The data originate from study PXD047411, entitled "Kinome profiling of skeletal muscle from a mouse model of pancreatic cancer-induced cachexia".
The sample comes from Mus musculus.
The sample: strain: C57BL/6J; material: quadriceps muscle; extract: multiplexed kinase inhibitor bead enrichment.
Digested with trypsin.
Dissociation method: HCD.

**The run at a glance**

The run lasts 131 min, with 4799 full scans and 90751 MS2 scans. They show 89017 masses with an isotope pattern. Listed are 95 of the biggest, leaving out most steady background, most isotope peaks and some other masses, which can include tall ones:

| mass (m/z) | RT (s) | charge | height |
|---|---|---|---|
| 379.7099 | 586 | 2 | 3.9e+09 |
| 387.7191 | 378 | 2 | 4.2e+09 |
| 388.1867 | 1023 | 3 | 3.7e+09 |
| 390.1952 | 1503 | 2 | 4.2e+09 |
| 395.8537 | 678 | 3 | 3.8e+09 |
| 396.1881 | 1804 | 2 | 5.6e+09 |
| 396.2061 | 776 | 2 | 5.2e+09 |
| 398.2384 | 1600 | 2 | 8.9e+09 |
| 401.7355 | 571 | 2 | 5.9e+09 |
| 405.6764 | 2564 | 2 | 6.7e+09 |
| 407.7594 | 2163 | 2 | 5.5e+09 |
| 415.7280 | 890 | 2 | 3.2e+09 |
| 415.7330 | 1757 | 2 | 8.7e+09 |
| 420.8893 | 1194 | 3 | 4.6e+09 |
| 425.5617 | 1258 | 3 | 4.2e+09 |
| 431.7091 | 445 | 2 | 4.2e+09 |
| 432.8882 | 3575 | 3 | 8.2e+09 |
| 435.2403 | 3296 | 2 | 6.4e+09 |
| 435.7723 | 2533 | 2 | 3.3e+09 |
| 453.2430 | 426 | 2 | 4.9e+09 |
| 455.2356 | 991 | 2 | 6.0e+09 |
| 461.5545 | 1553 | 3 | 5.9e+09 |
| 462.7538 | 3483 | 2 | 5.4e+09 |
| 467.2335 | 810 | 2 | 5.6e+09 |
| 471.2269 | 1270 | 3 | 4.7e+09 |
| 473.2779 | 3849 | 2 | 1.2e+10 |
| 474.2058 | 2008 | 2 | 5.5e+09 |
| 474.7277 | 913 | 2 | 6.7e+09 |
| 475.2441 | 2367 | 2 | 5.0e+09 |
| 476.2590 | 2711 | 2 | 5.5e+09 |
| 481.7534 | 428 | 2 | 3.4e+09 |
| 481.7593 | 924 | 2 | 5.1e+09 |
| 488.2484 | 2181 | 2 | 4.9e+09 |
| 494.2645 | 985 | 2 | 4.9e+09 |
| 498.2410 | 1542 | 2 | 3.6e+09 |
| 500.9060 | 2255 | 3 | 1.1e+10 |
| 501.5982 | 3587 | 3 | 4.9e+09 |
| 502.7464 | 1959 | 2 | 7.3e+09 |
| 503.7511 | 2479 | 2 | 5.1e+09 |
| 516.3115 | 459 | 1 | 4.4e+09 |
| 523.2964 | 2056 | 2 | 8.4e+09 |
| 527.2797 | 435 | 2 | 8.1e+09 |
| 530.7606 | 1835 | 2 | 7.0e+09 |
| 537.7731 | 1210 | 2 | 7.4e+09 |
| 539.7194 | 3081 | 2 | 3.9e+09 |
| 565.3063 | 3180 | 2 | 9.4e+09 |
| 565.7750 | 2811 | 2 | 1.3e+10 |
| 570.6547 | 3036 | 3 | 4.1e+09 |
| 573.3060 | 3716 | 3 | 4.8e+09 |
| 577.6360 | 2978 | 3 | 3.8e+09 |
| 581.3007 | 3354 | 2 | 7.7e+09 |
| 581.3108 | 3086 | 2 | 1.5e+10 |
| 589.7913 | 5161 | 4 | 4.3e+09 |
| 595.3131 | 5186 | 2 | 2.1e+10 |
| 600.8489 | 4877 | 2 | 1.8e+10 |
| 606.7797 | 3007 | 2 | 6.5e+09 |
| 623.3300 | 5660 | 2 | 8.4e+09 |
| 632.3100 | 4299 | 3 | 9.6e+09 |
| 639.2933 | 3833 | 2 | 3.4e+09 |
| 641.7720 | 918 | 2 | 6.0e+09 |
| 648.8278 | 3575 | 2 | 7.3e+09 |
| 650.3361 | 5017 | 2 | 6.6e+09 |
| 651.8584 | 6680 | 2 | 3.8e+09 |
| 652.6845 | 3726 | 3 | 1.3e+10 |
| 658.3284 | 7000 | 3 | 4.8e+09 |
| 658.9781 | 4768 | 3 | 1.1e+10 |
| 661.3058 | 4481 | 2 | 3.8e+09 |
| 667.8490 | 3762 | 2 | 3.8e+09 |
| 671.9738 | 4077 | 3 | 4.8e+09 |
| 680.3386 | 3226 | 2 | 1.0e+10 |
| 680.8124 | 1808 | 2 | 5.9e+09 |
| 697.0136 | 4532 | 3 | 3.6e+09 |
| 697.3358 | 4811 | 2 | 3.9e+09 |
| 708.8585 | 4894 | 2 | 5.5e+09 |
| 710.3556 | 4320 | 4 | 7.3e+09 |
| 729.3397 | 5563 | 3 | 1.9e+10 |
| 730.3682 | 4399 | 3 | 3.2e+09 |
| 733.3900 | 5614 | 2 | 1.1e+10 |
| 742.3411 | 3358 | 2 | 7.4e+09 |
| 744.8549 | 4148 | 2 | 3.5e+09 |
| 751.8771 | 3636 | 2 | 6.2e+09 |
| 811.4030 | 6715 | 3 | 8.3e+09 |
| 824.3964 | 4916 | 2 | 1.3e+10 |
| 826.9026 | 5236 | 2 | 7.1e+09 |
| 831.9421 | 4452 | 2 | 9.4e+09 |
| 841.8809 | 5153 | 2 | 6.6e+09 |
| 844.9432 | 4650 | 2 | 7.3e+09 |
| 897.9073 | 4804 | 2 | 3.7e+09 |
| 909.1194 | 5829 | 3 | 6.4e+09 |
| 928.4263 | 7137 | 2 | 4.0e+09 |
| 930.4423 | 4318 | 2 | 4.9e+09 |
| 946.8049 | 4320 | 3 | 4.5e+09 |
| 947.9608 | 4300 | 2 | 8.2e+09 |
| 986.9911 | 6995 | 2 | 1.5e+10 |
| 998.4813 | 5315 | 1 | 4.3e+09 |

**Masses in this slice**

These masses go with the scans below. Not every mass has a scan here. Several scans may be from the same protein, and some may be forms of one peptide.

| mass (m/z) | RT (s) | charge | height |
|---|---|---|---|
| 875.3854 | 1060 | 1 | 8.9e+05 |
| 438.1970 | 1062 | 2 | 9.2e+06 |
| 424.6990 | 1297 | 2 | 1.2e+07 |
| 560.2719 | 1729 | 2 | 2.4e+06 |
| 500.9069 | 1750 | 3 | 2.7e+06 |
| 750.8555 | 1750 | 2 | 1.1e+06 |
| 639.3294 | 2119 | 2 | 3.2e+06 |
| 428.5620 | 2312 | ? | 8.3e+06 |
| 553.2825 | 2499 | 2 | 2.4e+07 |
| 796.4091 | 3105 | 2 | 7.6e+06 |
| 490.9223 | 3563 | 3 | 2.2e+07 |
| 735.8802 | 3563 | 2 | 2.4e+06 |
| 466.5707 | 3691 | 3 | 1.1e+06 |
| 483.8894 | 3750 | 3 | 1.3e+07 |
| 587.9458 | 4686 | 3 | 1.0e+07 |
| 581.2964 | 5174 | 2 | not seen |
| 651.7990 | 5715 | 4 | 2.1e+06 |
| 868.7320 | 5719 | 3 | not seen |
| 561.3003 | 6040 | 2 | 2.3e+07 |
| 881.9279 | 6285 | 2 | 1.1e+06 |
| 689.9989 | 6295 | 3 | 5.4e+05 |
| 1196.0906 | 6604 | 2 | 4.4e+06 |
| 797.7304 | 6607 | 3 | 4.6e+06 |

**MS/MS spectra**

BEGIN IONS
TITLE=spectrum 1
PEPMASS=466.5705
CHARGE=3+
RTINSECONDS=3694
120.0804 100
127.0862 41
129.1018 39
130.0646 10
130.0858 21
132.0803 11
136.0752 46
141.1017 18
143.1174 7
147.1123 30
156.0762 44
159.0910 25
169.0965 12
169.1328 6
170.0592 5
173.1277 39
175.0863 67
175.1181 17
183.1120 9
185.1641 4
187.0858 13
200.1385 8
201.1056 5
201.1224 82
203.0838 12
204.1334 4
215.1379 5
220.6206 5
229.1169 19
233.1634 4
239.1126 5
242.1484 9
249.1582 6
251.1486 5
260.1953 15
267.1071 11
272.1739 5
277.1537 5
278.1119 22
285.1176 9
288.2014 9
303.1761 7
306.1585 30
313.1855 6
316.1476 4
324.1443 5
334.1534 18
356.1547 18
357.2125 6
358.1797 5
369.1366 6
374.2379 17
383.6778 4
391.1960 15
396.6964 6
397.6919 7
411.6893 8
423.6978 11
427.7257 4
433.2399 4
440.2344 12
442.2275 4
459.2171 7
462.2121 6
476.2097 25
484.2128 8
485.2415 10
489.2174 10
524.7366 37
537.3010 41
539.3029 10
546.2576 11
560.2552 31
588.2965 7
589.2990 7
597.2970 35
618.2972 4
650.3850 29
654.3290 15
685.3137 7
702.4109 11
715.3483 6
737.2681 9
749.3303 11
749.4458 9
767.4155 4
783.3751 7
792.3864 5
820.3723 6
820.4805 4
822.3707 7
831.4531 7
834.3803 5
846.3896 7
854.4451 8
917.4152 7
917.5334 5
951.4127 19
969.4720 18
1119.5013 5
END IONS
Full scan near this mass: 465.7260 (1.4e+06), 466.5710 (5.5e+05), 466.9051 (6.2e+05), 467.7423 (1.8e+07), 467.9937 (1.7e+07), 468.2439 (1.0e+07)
Likeliest peptide: DLTVDSLDVHAGR
Chance of being right: 0.90
What each peak is:
175.12	y1
303.18	y3
440.23	y4
220.62	y4^2+
539.30	y5
654.33	y6
767.42	y7
854.45	y8
427.73	y8^2+
969.47	y9
485.24	y9^2+
229.12	b2
201.12	a2

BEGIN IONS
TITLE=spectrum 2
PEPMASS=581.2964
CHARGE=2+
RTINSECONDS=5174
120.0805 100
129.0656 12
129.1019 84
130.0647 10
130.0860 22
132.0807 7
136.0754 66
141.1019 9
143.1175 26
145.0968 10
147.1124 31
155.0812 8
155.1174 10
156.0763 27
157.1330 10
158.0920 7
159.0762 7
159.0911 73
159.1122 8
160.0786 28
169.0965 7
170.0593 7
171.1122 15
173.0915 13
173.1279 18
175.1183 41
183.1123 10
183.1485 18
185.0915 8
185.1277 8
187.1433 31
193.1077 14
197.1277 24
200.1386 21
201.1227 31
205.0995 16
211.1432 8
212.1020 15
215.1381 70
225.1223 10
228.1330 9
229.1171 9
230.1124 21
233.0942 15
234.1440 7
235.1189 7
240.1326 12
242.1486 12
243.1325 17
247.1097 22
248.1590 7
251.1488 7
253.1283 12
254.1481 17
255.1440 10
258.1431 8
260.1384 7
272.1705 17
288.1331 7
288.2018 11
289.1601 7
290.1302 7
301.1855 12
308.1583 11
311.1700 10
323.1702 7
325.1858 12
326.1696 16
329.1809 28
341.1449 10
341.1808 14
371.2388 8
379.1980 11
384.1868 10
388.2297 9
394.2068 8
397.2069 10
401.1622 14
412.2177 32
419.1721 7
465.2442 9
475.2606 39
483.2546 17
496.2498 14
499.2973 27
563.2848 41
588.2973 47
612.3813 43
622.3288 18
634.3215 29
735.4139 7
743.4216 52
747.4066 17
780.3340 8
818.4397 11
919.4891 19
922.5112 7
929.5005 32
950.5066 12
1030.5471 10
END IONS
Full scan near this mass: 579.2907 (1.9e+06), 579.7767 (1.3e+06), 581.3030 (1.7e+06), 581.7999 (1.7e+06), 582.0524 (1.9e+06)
Likeliest peptide: MTWMIQVPR
Chance of being right: 0.99
What each peak is:
175.12	y1
272.17	y2
371.24	y3
499.30	y4
612.38	y5
743.42	y6
929.50	y7
1030.55	y8
233.09	b2
419.17	b3
158.09	y1-NH3
255.14	y2-NH3
401.16	b3-H2O
205.10	a2
159.09	immonium W

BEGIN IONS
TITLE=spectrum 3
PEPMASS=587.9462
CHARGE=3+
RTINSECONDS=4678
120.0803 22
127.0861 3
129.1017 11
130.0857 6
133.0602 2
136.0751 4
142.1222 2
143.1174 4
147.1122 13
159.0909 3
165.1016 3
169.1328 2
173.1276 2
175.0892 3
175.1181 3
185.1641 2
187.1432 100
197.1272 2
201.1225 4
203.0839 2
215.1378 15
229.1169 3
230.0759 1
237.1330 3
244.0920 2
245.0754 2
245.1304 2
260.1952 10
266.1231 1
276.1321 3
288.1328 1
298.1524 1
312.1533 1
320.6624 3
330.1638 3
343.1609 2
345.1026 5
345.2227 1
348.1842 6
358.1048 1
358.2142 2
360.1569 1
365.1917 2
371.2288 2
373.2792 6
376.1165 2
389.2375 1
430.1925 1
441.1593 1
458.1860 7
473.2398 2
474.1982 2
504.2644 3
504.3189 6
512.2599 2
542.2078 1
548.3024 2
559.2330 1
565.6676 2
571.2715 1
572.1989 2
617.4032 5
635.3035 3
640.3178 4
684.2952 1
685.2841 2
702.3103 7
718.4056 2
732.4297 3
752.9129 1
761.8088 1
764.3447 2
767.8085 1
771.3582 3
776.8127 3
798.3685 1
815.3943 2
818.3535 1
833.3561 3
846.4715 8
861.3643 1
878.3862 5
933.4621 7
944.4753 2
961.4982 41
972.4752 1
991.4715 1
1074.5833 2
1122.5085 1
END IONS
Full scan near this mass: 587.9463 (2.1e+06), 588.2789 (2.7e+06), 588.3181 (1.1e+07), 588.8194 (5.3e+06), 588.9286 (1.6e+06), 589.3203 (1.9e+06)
Likeliest peptide: FQVHQMLNEMDELK
Chance of being right: 0.99
What each peak is:
147.11	y1
260.20	y2
389.24	y3
504.26	y4
635.30	y5
764.34	y6
878.39	y7
991.47	y8
1122.51	y9
276.13	b2
512.26	b4
640.32	b5
320.66	b5^2+
771.36	b6
129.10	y1-H2O
130.09	y1-NH3
371.23	y3-H2O
861.36	y7-NH3
358.10	internal-EMD-H2O
365.19	internal-QVH
376.12	internal-EMD
120.08	immonium F
Likely co-fragmented peptide: TLDNDIMLIK [z=2] - b2 215.14, b3 330.16, y3 373.28, y4 504.32, b5 559.23, y5 617.40, y6 732.43, y7 846.47, y8 961.50, y9 1074.58

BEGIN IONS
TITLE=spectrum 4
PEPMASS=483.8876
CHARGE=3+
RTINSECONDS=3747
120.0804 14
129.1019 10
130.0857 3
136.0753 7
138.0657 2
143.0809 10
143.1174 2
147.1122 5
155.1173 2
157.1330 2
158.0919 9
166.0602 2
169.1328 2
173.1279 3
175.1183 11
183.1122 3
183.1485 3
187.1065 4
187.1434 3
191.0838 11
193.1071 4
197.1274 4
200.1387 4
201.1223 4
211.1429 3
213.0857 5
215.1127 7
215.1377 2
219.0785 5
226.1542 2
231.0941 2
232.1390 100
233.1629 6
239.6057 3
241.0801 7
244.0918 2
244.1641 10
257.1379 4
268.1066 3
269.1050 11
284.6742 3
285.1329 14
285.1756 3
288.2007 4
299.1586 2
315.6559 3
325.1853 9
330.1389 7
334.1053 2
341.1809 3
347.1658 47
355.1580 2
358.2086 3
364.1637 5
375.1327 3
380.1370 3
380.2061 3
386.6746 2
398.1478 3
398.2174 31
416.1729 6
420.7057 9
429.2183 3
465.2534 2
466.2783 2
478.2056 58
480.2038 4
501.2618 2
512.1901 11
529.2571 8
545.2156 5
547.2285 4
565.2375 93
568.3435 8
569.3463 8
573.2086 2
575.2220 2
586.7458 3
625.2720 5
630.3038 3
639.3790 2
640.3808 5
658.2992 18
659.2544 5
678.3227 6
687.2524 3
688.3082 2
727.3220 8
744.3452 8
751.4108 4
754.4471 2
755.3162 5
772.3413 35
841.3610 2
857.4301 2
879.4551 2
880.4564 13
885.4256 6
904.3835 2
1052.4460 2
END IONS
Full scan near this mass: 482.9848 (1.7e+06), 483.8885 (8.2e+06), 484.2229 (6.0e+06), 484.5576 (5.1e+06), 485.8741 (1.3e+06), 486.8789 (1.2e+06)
Likeliest peptide: IFHMENLSMDGR
Chance of being right: 0.99
What each peak is:
175.12	y1
232.14	y2
347.17	y3
478.21	y4
239.61	y4^2+
565.24	y5
678.32	y6
1052.45	y9
398.22	b3
529.26	b4
658.30	b5
772.34	b6
386.67	b6^2+
885.43	b7
158.09	y1-NH3
215.11	y2-NH3
330.14	y3-NH3
231.09	y4-NH3^2+
547.23	y5-H2O
904.38	y8-NH3
586.75	y10-NH3^2+
380.21	b3-H2O
755.32	b6-NH3
233.16	a2
501.26	a4
630.30	a5
744.35	a6
857.43	a7
173.13	internal-LS-CO
183.11	internal-LS-H2O
191.08	internal-SM-CO
201.12	internal-LS
219.08	internal-SM
244.09	internal-EN
257.14	internal-FH-CO
269.11	internal-HM
285.13	internal-FH
334.11	internal-SMD
375.13	internal-MEN
380.14	internal-HME-H2O
398.15	internal-HME
416.17	internal-FHM
512.19	internal-HMEN
545.22	internal-FHME
120.08	immonium F

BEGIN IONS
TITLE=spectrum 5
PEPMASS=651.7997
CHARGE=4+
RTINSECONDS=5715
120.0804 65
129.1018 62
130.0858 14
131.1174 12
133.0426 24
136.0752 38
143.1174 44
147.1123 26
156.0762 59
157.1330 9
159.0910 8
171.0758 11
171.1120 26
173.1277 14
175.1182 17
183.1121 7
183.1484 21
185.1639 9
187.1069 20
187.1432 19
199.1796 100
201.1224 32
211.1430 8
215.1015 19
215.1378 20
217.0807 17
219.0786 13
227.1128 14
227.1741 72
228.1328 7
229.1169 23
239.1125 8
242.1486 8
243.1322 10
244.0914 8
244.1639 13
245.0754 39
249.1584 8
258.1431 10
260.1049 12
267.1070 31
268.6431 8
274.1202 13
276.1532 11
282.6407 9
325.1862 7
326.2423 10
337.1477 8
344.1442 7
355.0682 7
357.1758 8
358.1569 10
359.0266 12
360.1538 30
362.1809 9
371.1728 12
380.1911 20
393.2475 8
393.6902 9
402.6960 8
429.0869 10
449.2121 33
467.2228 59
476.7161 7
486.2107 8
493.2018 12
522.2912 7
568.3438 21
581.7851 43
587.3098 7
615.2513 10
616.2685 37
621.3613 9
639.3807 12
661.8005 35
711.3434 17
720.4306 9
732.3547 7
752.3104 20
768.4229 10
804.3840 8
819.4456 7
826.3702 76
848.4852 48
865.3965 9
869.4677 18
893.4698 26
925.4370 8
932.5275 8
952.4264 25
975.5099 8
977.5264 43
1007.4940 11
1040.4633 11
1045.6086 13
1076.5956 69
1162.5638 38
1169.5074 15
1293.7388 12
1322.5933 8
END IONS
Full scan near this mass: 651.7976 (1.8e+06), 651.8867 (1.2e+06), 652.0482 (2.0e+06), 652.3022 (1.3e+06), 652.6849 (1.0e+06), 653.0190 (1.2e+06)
Likeliest peptide: HEISPFDVDEIC[Carbamidomethyl]PISLHEMQAH
Chance of being right: 0.99
What each peak is:
156.08	y1
227.11	y2
486.21	y4
615.25	y5
752.31	y6
865.40	y7
952.43	y8
476.72	y8^2+
1162.56	y10
581.79	y10^2+
1322.59	y11
661.80	y11^2+
267.11	b2
380.19	b3
467.22	b4
282.64	b5^2+
711.34	b6
826.37	b7
925.44	b8
1040.46	b9
1169.51	b10
362.18	b3-H2O
449.21	b4-H2O
239.11	a2
344.14	internal-VDE
358.16	internal-DEI
360.15	internal-PFD
371.17	internal-IC[Carbamidomethyl]P
120.08	immonium F
133.04	immonium C(cam)

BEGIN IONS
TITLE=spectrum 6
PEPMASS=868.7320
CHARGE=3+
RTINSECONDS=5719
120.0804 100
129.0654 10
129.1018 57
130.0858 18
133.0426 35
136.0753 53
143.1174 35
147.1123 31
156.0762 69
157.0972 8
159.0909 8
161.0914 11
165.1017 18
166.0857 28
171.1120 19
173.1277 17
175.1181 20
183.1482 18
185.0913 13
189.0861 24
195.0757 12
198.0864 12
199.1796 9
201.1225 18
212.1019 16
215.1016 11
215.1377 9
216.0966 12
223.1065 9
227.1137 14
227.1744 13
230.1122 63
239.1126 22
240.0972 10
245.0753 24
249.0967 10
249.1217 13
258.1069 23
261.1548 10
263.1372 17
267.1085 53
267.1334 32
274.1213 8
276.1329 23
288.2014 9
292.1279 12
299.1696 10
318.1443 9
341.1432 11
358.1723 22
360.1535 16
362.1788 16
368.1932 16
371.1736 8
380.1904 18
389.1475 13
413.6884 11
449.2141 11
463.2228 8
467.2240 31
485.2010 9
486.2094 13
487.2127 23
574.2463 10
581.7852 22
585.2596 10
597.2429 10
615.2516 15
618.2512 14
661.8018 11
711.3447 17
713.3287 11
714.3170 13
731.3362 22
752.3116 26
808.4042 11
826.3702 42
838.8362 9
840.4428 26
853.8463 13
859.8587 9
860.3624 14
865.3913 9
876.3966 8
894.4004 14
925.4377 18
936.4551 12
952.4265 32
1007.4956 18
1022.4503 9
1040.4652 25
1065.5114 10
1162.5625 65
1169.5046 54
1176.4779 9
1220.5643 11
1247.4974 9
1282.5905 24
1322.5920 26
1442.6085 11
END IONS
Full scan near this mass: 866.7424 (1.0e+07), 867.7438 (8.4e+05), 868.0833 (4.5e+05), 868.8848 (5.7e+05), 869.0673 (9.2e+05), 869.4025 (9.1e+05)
The same neutral mass as scan 5, at another charge and at about the same time. The peaks in common include scan 5's y5, y6, y7, y8, y10, y10^2+, y11 and y11^2+.
Likeliest peptide: HEISPFDVDEIC[Carbamidomethyl]PISLHEMQAH
Chance of being right: 0.99
What each peak is:
156.08	y1
227.11	y2
486.21	y4
615.25	y5
752.31	y6
865.39	y7
952.43	y8
1065.51	y9
1162.56	y10
581.79	y10^2+
1322.59	y11
661.80	y11^2+
267.11	b2
380.19	b3
467.22	b4
711.34	b6
826.37	b7
413.69	b7^2+
925.44	b8
463.22	b8^2+
1040.47	b9
1169.50	b10
585.26	b10^2+
1282.59	b11
1442.61	b12
597.24	y5-H2O
249.10	b2-H2O
362.18	b3-H2O
449.21	b4-H2O
1022.45	b9-H2O
239.11	a2
157.10	internal-SP-CO
173.13	internal-IS-CO
185.09	internal-SP
201.12	internal-IS
215.10	internal-DV
245.08	internal-DE
274.12	internal-IC[Carbamidomethyl]
360.15	internal-PFD
371.17	internal-IC[Carbamidomethyl]P
389.15	internal-EMQ
574.25	internal-PFDVD
120.08	immonium F
133.04	immonium C(cam)

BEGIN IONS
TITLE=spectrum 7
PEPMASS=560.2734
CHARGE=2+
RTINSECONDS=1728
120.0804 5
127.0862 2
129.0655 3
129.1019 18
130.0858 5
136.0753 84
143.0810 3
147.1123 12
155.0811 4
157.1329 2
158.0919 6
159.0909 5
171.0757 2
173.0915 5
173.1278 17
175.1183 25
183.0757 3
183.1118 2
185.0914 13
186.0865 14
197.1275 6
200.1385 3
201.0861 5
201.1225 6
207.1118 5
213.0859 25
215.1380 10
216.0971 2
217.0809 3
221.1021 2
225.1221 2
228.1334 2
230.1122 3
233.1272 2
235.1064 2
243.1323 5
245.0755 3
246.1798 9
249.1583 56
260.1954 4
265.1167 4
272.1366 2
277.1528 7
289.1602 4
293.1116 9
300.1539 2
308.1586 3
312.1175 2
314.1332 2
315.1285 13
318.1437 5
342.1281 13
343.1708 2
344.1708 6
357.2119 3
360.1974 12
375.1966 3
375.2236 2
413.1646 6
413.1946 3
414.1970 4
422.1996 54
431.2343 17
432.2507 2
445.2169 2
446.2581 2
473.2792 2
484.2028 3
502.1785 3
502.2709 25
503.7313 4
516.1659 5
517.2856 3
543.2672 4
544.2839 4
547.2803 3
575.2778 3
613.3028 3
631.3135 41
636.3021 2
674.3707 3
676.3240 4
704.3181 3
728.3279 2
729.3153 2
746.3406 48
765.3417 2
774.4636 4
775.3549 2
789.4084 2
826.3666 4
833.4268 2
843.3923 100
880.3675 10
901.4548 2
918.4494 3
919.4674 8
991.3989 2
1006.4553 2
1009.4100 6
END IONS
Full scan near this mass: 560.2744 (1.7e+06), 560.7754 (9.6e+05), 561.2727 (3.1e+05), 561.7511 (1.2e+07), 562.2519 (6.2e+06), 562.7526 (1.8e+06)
Likeliest peptide: IYPDEAAANR
Chance of being right: 0.99
What each peak is:
175.12	y1
289.16	y2
360.20	y3
431.23	y4
502.27	y5
631.31	y6
746.34	y7
843.39	y8
422.20	y8^2+
1006.46	y9
503.73	y9^2+
277.15	b2
158.09	y1-NH3
272.14	y2-NH3
343.17	y3-NH3
613.30	y6-H2O
728.33	y7-H2O
729.32	y7-NH3
826.37	y8-NH3
413.19	y8-H2O^2+
249.16	a2
143.08	internal-AA
173.09	internal-EA-CO
183.08	internal-EA-H2O
185.09	internal-PD-CO
186.09	internal-AN
201.09	internal-EA
213.09	internal-PD
217.08	internal-DE-CO
245.08	internal-DE
342.13	internal-PDE
413.16	internal-PDEA
484.20	internal-PDEAA
136.08	immonium Y

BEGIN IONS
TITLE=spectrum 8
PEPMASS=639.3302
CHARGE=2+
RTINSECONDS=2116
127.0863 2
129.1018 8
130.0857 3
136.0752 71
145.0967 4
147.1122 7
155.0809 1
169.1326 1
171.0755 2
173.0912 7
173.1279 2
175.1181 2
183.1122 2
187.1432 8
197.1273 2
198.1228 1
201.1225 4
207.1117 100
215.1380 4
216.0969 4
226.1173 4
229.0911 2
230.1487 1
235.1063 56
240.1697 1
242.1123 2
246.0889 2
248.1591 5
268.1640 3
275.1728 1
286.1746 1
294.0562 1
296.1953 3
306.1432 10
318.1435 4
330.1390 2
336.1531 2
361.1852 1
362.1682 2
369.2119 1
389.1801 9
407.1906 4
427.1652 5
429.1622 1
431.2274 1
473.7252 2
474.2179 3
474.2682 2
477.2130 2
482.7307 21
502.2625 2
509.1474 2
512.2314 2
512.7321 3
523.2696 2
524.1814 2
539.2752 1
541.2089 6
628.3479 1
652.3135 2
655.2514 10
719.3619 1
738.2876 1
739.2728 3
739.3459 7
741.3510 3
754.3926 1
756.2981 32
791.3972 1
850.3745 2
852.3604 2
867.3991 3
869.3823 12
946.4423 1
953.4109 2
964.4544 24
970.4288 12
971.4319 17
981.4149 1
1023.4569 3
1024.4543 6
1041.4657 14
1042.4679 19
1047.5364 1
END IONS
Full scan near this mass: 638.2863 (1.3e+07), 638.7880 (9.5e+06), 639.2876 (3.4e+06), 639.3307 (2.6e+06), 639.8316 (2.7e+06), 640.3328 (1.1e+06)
Likeliest peptide: LSIPQSETSSTK
Chance of being right: 0.99
What each peak is:
147.11	y1
248.16	y2
523.27	y5
652.31	y6
739.35	y7
867.40	y8
964.45	y9
482.73	y9^2+
539.28	y10^2+
201.12	b2
129.10	y1-H2O
130.09	y1-NH3
230.15	y2-H2O
318.14	y6-NH3^2+
850.37	y8-NH3
946.44	y9-H2O
473.73	y9-H2O^2+
474.22	y9-NH3^2+
183.11	b2-H2O
296.20	b3-H2O
173.13	a2

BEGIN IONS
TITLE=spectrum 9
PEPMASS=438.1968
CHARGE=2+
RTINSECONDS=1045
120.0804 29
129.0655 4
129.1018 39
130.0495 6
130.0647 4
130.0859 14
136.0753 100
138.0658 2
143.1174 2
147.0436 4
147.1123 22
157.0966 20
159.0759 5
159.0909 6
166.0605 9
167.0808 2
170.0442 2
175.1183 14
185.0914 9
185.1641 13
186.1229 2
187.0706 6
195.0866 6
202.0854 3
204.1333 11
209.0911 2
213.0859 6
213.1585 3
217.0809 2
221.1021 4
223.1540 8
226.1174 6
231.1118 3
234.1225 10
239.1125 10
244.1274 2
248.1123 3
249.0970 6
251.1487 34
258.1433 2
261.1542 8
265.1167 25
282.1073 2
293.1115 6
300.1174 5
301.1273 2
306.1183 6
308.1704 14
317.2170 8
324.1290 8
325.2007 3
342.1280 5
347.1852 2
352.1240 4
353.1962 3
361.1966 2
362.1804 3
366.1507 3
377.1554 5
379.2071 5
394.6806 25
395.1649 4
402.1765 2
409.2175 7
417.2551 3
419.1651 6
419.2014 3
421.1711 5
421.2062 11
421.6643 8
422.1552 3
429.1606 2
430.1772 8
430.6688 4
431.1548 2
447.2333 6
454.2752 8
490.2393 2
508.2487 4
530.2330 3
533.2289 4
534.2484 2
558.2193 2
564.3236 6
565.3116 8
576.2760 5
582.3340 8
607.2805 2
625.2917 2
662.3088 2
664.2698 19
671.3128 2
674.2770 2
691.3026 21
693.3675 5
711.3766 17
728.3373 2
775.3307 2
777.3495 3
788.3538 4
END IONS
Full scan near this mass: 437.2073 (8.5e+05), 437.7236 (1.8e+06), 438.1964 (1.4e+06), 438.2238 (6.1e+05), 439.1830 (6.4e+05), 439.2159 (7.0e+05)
Likeliest peptide: SPDEWNK
Chance of being right: 0.99
What each peak is:
147.11	y1
261.15	y2
447.23	y3
576.28	y4
691.30	y5
788.35	y6
394.68	y6^2+
185.09	b2
300.12	b3
429.16	b4
129.10	y1-H2O
130.09	y1-NH3
244.13	y2-NH3
674.28	y5-NH3
167.08	b2-H2O
282.11	b3-H2O
157.10	a2
159.09	immonium W

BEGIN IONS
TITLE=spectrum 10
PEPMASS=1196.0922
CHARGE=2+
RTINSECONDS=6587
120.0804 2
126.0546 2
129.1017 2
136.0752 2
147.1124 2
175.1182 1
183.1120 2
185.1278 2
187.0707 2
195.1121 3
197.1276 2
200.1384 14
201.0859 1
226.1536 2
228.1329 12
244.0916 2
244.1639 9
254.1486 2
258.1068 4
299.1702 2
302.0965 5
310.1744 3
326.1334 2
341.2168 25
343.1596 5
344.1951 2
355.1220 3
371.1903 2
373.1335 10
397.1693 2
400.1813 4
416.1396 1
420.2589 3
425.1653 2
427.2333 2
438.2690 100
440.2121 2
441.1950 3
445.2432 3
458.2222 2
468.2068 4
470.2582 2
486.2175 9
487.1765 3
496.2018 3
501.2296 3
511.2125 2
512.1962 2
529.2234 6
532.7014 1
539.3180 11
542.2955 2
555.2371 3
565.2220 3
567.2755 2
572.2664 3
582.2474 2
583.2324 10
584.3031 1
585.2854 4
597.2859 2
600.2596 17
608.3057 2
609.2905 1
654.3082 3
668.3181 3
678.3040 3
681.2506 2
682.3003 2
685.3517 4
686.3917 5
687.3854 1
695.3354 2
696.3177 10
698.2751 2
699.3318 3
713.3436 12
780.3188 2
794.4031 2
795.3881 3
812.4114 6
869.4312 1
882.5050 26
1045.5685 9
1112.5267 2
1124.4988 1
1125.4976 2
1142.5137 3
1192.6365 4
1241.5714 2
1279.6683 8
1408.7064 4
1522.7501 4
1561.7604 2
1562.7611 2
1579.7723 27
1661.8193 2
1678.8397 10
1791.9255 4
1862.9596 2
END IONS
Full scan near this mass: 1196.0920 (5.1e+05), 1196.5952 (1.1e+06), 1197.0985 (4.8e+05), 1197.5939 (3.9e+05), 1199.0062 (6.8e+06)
Likeliest peptide: NIDGEALVGNESFYPVFTPPPK
Chance of being right: 0.99
What each peak is:
147.11	y1
244.16	y2
341.22	y3
438.27	y4
539.32	y5
882.51	y8
1045.57	y9
1192.64	y10
1279.67	y11
1408.71	y12
1522.75	y13
1579.77	y14
1678.84	y15
1791.93	y16
1862.96	y17
228.13	b2
343.16	b3
400.18	b4
529.22	b5
600.26	b6
713.34	b7
812.41	b8
869.43	b9
1112.53	b11
129.10	y1-H2O
226.15	y2-H2O
420.26	y4-H2O
1561.76	y14-H2O
1661.82	y15-NH3
326.13	b3-NH3
511.21	b5-H2O
512.20	b5-NH3
582.25	b6-H2O
583.23	b6-NH3
695.34	b7-H2O
696.32	b7-NH3
794.40	b8-H2O
795.39	b8-NH3
200.14	a2
501.23	a5
572.27	a6
685.35	a7
185.13	internal-AL
187.07	internal-GE
195.11	internal-PP
197.13	internal-PV
201.09	internal-EA
244.09	internal-NE
258.11	internal-GEA
302.10	internal-DGE
344.20	internal-PVF
371.19	internal-GEAL
373.13	internal-DGEA
445.24	internal-PVFT
542.30	internal-PVFTP
120.08	immonium F
136.08	immonium Y
1562.76	y14-H2O isotope

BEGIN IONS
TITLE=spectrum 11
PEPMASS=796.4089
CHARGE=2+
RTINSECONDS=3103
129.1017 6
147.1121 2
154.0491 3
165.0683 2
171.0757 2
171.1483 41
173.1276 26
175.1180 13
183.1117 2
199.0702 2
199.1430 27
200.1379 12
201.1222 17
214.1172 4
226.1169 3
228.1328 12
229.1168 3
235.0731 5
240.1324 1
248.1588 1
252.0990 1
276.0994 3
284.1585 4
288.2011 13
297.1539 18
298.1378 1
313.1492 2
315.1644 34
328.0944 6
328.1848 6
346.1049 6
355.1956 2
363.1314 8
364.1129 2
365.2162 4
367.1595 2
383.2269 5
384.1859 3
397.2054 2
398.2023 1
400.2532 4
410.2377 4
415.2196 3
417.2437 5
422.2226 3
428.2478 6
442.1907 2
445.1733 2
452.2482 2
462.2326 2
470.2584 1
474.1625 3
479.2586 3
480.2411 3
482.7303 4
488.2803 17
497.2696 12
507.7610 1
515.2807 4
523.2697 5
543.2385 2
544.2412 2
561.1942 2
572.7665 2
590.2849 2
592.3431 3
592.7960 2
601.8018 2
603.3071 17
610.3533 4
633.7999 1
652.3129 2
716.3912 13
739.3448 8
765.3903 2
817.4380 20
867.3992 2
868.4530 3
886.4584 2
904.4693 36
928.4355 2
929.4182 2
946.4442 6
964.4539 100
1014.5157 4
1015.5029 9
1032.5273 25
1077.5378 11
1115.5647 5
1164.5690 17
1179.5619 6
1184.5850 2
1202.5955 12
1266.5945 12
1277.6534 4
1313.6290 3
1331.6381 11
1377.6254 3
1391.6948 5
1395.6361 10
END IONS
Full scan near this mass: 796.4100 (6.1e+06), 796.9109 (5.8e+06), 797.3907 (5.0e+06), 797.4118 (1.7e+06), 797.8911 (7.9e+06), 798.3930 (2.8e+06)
Relative to scan 8, the neutral mass is about 314.16 Da heavier. Recurring here: that scan's y1, y2, y5, y6, y7, y8, y9 and y9^2+. Shifted by that mass: scan 8's b2 to 515.28 (b5 here).
Likeliest peptide: TVNLSIPQSETSSTK
Chance of being right: 0.99
What each peak is:
147.11	y1
248.16	y2
422.22	y4
523.27	y5
652.31	y6
739.34	y7
867.40	y8
964.45	y9
482.73	y9^2+
1077.54	y10
1164.57	y11
1277.65	y12
1391.69	y13
201.12	b2
315.16	b3
428.25	b4
515.28	b5
129.10	y1-H2O
946.44	y9-H2O
183.11	b2-H2O
297.15	b3-H2O
298.14	b3-NH3
410.24	b4-H2O
497.27	b5-H2O
610.35	b6-H2O
173.13	a2
400.25	a4
313.15	internal-PQS
442.19	internal-PQSE
543.24	internal-PQSET
Likely co-fragmented peptide: VVESM[Oxidation]QSTLDAEIR [z=2] - y1 175.12, b2 199.14, y2 288.20, b3 328.18, b4 415.22, y3 417.24, y4 488.28, y5 603.31, y6 716.39, y7 817.44, y8 904.47, y9 1032.53, y10 1179.56, y11 1266.59, y12 1395.64

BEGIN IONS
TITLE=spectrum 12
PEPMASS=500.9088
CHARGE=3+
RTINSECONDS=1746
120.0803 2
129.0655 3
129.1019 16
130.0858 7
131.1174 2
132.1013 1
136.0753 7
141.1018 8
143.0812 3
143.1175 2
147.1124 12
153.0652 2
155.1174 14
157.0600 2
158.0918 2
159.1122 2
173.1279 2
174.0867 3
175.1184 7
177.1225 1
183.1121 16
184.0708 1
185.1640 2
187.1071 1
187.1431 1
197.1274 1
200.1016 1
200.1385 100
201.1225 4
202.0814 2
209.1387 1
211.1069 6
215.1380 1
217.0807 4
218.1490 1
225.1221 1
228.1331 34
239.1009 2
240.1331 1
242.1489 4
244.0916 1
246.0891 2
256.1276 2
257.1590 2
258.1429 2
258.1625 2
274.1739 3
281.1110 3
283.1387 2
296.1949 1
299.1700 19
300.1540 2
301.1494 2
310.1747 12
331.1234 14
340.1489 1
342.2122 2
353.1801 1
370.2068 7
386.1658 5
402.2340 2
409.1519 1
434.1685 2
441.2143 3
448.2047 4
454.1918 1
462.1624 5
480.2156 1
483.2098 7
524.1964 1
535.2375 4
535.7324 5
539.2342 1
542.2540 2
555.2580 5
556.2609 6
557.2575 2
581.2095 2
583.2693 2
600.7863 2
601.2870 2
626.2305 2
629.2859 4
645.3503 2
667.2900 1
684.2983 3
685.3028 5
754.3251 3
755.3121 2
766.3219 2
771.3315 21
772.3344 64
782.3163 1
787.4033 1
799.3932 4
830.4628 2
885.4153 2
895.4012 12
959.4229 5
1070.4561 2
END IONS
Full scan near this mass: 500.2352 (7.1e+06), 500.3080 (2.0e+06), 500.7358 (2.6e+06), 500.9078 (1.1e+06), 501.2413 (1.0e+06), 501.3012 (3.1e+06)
Likeliest peptide: NSVLQC[Carbamidomethyl]GISHEEK
Chance of being right: 0.90
What each peak is:
147.11	y1
542.25	y4
629.29	y5
799.39	y7
959.42	y8
480.22	y8^2+
600.79	y10^2+
202.08	b2
301.15	b3
129.10	y1-H2O
130.09	y1-NH3
258.14	y2-H2O
1070.46	y9-NH3
535.24	y9-H2O^2+
535.73	y9-NH3^2+
184.07	b2-H2O
283.14	b3-H2O
174.09	a2
601.29	y10^2+ isotope

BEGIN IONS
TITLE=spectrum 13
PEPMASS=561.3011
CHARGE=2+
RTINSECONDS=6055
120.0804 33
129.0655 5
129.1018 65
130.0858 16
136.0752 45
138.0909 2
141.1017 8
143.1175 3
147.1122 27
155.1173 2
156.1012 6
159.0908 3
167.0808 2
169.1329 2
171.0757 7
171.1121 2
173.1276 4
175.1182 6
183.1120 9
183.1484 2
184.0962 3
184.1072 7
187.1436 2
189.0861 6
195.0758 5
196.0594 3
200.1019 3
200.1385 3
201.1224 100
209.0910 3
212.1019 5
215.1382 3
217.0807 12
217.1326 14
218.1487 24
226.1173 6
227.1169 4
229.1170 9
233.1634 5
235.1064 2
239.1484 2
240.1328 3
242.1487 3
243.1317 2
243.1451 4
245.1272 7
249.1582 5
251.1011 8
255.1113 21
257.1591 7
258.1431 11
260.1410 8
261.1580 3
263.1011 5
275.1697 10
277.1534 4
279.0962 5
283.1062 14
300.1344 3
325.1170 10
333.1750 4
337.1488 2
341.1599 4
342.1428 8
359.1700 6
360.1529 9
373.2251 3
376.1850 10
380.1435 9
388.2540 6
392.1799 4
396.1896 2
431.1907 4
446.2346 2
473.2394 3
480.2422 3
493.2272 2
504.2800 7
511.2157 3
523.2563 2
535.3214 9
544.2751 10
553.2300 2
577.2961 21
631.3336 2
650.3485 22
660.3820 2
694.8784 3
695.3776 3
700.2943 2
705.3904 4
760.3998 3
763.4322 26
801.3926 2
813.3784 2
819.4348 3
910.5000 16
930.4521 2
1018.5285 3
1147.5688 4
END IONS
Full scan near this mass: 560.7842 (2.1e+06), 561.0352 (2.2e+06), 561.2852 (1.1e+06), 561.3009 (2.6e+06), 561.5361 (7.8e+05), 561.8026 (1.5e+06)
Likeliest peptide: NPFLDFLQK
Chance of being right: 0.99
What each peak is:
147.11	y1
275.17	y2
388.25	y3
535.32	y4
650.35	y5
763.43	y6
910.50	y7
504.28	y8^2+
212.10	b2
359.17	b3
129.10	y1-H2O
130.09	y1-NH3
257.16	y2-H2O
258.14	y2-NH3
195.08	b2-NH3
341.16	b3-H2O
342.14	b3-NH3
184.11	a2
376.19	internal-FLD
473.24	internal-PFLD
523.26	internal-FLDF
120.08	immonium F

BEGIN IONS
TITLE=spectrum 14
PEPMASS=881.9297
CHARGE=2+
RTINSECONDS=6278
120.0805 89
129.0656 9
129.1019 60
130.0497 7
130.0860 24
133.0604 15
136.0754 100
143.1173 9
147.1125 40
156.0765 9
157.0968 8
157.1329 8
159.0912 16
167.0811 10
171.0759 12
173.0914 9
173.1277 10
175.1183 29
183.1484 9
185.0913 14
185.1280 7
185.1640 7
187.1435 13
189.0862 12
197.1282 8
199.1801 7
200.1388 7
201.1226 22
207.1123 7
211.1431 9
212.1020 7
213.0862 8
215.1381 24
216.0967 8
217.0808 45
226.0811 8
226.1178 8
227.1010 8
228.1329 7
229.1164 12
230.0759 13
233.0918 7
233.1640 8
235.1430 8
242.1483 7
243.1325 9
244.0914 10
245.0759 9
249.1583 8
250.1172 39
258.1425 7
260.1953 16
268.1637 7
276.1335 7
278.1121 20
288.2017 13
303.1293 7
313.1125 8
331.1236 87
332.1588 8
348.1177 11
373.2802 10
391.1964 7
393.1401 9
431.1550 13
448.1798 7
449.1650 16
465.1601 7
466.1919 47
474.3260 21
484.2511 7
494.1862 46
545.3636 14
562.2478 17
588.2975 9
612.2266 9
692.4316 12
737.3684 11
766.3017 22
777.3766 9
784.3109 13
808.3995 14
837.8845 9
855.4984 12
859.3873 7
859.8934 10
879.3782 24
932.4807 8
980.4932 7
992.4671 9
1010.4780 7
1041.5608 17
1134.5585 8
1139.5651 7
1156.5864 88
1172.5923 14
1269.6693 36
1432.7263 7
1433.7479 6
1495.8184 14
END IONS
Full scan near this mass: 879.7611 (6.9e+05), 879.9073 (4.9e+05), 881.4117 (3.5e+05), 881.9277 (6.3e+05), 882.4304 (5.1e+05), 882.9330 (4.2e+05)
Likeliest peptide: TDNYIN[Deamidated]GEYFATIIK
Chance of being right: 0.99
What each peak is:
147.11	y1
260.20	y2
373.28	y3
474.33	y4
545.36	y5
692.43	y6
855.50	y7
1041.56	y9
1156.59	y10
1269.67	y11
1432.73	y12
217.08	b2
331.12	b3
494.19	b4
129.10	y1-H2O
130.09	y1-NH3
1139.57	y10-NH3
313.11	b3-H2O
189.09	a2
303.13	a3
466.19	a4
173.09	internal-AT
187.14	internal-TI-CO
197.13	internal-TI-H2O
201.12	internal-IN[Deamidated]-CO
215.14	internal-TI
229.12	internal-IN[Deamidated]
230.08	internal-DN
250.12	internal-NY-CO
278.11	internal-NY
391.20	internal-NYI
393.14	internal-DNY
465.16	internal-N[Deamidated]GEY
120.08	immonium F
136.08	immonium Y

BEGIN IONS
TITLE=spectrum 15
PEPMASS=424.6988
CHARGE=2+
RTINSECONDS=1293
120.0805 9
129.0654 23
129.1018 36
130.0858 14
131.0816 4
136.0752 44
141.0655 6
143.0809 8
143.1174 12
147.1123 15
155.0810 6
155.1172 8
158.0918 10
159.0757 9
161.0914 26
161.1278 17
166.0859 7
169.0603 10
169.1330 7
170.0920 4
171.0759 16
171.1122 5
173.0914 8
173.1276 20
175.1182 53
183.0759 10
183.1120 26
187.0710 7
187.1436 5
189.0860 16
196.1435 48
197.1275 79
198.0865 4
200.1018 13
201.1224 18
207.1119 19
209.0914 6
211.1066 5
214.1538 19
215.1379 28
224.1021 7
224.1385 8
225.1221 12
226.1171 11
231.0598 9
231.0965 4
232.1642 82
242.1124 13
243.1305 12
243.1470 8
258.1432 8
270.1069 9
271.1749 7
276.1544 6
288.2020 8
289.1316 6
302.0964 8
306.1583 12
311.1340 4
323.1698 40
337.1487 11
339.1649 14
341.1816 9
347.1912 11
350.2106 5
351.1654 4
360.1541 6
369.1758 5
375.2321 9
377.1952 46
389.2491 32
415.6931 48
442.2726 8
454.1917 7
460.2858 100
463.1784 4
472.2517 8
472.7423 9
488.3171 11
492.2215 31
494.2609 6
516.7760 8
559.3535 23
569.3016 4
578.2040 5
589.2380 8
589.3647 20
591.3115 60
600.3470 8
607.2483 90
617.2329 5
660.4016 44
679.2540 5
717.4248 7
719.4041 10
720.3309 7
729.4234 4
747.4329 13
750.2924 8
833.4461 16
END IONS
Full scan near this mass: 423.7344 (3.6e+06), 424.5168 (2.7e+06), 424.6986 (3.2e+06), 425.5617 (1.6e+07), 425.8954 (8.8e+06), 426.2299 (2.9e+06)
Likeliest peptide: QIDDAMR
Chance of being right: 0.99
What each peak is:
175.12	y1
306.16	y2
377.20	y3
492.22	y4
607.25	y5
720.33	y6
158.09	y1-NH3
289.13	y2-NH3
589.24	y5-H2O
224.14	b2-H2O
225.12	b2-NH3
339.16	b3-H2O
454.19	b4-H2O
214.15	a2
415.69	precursor-H2O^2+
302.10	internal-DDA
Likely co-fragmented peptide: EGTVATLR [z=2] - b2 187.07, y2 288.20, y3 389.25, y4 460.29, y5 559.35, y6 660.40, y7 717.42

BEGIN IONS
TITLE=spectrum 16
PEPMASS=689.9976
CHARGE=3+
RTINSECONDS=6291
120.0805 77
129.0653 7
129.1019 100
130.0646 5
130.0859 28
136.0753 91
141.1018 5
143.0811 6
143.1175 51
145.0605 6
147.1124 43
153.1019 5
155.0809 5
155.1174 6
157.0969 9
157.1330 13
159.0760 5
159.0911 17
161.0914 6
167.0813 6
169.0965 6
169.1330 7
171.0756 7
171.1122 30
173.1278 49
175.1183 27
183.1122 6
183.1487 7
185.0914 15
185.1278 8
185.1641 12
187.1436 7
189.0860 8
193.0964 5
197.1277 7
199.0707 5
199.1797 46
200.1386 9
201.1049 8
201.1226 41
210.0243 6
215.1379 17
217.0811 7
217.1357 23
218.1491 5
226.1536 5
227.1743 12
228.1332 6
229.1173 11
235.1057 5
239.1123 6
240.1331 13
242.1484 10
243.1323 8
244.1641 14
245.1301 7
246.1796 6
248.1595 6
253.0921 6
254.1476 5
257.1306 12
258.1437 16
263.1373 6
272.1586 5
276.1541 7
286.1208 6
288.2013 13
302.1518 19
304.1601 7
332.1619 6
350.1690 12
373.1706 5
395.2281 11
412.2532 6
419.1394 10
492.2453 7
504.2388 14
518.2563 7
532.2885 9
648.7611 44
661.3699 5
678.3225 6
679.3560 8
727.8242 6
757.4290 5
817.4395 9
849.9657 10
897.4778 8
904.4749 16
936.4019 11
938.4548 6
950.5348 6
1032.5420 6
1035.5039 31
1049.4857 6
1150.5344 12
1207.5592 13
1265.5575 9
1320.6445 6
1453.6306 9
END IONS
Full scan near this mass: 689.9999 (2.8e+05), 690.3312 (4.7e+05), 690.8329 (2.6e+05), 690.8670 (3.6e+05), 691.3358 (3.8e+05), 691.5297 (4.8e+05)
Likeliest peptide: GLMISLSTDDPMQFHFTK
Chance of being right: 0.99
What each peak is:
147.11	y1
248.16	y2
395.23	y3
532.29	y4
679.36	y5
938.45	y7
1035.50	y8
518.26	y8^2+
1150.53	y9
1265.56	y10
1453.63	y12
171.11	b2
302.15	b3
129.10	y1-H2O
130.09	y1-NH3
153.10	b2-H2O
143.12	a2
332.16	internal-MIS
419.14	internal-STDD
120.08	immonium F

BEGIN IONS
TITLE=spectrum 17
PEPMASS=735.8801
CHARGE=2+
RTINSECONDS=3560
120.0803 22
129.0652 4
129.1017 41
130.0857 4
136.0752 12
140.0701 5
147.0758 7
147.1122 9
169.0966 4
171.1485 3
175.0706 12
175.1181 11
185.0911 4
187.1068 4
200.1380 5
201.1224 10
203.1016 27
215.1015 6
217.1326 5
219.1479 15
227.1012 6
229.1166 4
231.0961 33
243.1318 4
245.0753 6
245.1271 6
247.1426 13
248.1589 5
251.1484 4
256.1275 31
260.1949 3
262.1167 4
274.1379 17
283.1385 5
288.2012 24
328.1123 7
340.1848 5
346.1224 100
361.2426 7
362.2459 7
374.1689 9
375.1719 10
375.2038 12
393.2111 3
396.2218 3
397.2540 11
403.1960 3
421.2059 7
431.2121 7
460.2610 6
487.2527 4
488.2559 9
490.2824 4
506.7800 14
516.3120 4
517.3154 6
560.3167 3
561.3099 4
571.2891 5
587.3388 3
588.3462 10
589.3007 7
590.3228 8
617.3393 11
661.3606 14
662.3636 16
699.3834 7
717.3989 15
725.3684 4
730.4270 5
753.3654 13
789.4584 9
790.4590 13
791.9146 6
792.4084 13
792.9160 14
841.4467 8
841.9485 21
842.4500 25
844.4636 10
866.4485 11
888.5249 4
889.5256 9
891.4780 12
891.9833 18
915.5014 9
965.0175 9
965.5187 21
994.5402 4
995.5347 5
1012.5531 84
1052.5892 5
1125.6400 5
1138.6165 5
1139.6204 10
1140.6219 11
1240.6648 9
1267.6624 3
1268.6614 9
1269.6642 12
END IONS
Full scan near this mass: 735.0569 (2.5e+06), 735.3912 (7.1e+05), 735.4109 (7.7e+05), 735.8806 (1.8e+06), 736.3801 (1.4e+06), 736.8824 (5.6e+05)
Likeliest peptide: TEDLPANLGYHLK
Chance of being right: 0.99
What each peak is:
147.11	y1
260.19	y2
397.25	y3
560.32	y4
617.34	y5
730.43	y6
844.46	y7
915.50	y8
1012.55	y9
506.78	y9^2+
1125.64	y10
1240.66	y11
231.10	b2
346.12	b3
129.10	y1-H2O
130.09	y1-NH3
995.53	y9-NH3
328.11	b3-H2O
203.10	a2
283.14	internal-PAN
396.22	internal-LPAN
136.08	immonium Y

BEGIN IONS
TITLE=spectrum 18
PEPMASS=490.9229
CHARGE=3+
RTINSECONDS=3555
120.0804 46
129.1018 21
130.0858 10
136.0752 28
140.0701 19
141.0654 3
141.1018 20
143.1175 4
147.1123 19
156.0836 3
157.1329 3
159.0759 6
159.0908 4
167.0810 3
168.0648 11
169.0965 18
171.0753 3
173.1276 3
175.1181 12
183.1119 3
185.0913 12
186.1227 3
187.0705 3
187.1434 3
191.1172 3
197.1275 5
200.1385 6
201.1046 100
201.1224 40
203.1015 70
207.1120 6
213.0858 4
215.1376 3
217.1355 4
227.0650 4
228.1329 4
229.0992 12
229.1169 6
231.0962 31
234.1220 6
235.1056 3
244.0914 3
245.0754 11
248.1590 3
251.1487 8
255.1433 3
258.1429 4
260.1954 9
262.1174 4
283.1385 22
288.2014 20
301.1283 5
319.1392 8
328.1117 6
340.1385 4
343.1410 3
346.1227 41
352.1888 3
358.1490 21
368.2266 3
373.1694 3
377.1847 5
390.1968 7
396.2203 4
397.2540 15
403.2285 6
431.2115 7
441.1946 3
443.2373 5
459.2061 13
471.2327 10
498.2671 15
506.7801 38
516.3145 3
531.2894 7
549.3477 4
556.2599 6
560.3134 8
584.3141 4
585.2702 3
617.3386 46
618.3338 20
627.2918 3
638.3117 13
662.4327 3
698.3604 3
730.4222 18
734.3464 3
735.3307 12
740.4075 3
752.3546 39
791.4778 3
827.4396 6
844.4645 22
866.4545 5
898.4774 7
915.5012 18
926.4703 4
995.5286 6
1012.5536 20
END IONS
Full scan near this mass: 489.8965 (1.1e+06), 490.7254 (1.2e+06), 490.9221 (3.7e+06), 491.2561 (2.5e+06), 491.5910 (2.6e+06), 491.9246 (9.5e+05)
The same neutral mass as scan 17, at another charge and at about the same time. Recurring here: that scan's y3, y4, y5, y6, y7, y8, y9 and y9^2+.
Likeliest peptide: TEDLPANLGYHLK
Chance of being right: 0.99
What each peak is:
147.11	y1
260.20	y2
397.25	y3
560.31	y4
617.34	y5
730.42	y6
844.46	y7
915.50	y8
1012.55	y9
506.78	y9^2+
231.10	b2
346.12	b3
459.21	b4
556.26	b5
627.29	b6
129.10	y1-H2O
130.09	y1-NH3
827.44	y7-NH3
898.48	y8-NH3
995.53	y9-NH3
498.27	y9-NH3^2+
213.09	b2-H2O
328.11	b3-H2O
441.19	b4-H2O
203.10	a2
431.21	a4
283.14	internal-PAN
358.15	internal-GYH
396.22	internal-LPAN
471.23	internal-LGYH
136.08	immonium Y

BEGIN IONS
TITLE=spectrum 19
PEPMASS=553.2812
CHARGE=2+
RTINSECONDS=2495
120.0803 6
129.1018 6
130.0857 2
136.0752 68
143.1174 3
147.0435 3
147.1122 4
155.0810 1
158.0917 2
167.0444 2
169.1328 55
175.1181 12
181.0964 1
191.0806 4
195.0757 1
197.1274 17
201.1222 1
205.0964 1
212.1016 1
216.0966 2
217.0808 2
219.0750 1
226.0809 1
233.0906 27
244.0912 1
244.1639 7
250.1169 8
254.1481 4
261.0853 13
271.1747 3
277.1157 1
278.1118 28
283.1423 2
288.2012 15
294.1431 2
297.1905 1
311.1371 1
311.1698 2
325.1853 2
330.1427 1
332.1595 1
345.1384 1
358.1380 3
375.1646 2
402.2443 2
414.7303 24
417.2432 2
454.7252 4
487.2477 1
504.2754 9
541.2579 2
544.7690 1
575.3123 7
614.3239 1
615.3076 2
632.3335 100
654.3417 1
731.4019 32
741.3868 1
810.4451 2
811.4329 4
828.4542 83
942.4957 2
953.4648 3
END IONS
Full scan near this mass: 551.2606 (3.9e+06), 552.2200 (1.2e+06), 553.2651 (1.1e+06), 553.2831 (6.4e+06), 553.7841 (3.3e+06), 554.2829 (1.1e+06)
Likeliest peptide: YNPVGASELR
Chance of being right: 0.99
What each peak is:
175.12	y1
288.20	y2
417.24	y3
504.28	y4
575.31	y5
632.33	y6
731.40	y7
828.45	y8
414.73	y8^2+
942.50	y9
278.11	b2
375.16	b3
158.09	y1-NH3
271.17	y2-NH3
487.25	y4-NH3
614.32	y6-H2O
615.31	y6-NH3
810.45	y8-H2O
811.43	y8-NH3
261.09	b2-NH3
358.14	b3-NH3
250.12	a2
544.77	precursor-NH3^2+
169.13	internal-PV-CO
197.13	internal-PV
212.10	internal-NP
216.10	internal-GAS
217.08	internal-SE
254.15	internal-PVG
311.17	internal-NPV
325.19	internal-PVGA
345.14	internal-GASE
541.26	internal-PVGASE
136.08	immonium Y

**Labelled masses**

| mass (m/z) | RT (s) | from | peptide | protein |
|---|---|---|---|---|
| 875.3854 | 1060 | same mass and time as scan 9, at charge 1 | SPDEWNK | Ampd1 |
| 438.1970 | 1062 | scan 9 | SPDEWNK | Ampd1 |
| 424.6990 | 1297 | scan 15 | QIDDAMR | Ampd1 |
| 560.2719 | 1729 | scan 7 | IYPDEAAANR | Ampd1 |
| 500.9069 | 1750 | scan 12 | NSVLQC[Carbamidomethyl]GISHEEK | Ampd1 |
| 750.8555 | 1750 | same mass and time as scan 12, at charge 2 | NSVLQC[Carbamidomethyl]GISHEEK | Ampd1 |
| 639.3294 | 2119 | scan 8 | LSIPQSETSSTK | Ampd1 |
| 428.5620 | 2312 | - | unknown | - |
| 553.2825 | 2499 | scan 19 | YNPVGASELR | Ampd1 (or a close relative) |
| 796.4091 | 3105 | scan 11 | TVNLSIPQSETSSTK | Ampd1 |
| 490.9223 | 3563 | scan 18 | TEDLPANLGYHLK | Ampd1 |
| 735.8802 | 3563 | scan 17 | TEDLPANLGYHLK | Ampd1 |
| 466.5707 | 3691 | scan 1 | DLTVDSLDVHAGR | Ampd1 (or a close relative) |
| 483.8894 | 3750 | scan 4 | IFHMENLSMDGR | Ampd1 |
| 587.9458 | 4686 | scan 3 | FQVHQMLNEMDELK | Ampd1 |
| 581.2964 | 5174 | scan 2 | MTWMIQVPR | Ampd1 |
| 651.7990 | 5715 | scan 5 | HEISPFDVDEIC[Carbamidomethyl]PISLHEMQAH | Ampd1 |
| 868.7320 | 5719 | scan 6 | HEISPFDVDEIC[Carbamidomethyl]PISLHEMQAH | Ampd1 |
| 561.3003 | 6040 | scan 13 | NPFLDFLQK | Ampd1 |
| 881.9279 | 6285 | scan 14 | TDNYIN[Deamidated]GEYFATIIK | Ampd1 |
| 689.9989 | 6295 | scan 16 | GLMISLSTDDPMQFHFTK | Ampd1 |
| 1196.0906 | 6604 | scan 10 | NIDGEALVGNESFYPVFTPPPK | Ampd1 |
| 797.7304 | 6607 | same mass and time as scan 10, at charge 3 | NIDGEALVGNESFYPVFTPPPK | Ampd1 |

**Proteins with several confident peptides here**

- Scans 1, 2, 3, 4, 5, 6, 7, 8, 9, 10, 11, 12, 13, 14, 15, 16, 17, 18 and 19: 17 peptides of AMP deaminase 1 (Ampd1, Q3V1D3). These scans cover residues 12-18, 36-69, 79-93, 166-187, 195-207, 215-224, 269-282, 352-364, 377-386, 392-406, 430-436, 451-459, 630-656 and 683-695 of its 745 residues. 2 of the peptides could also come from a close relative.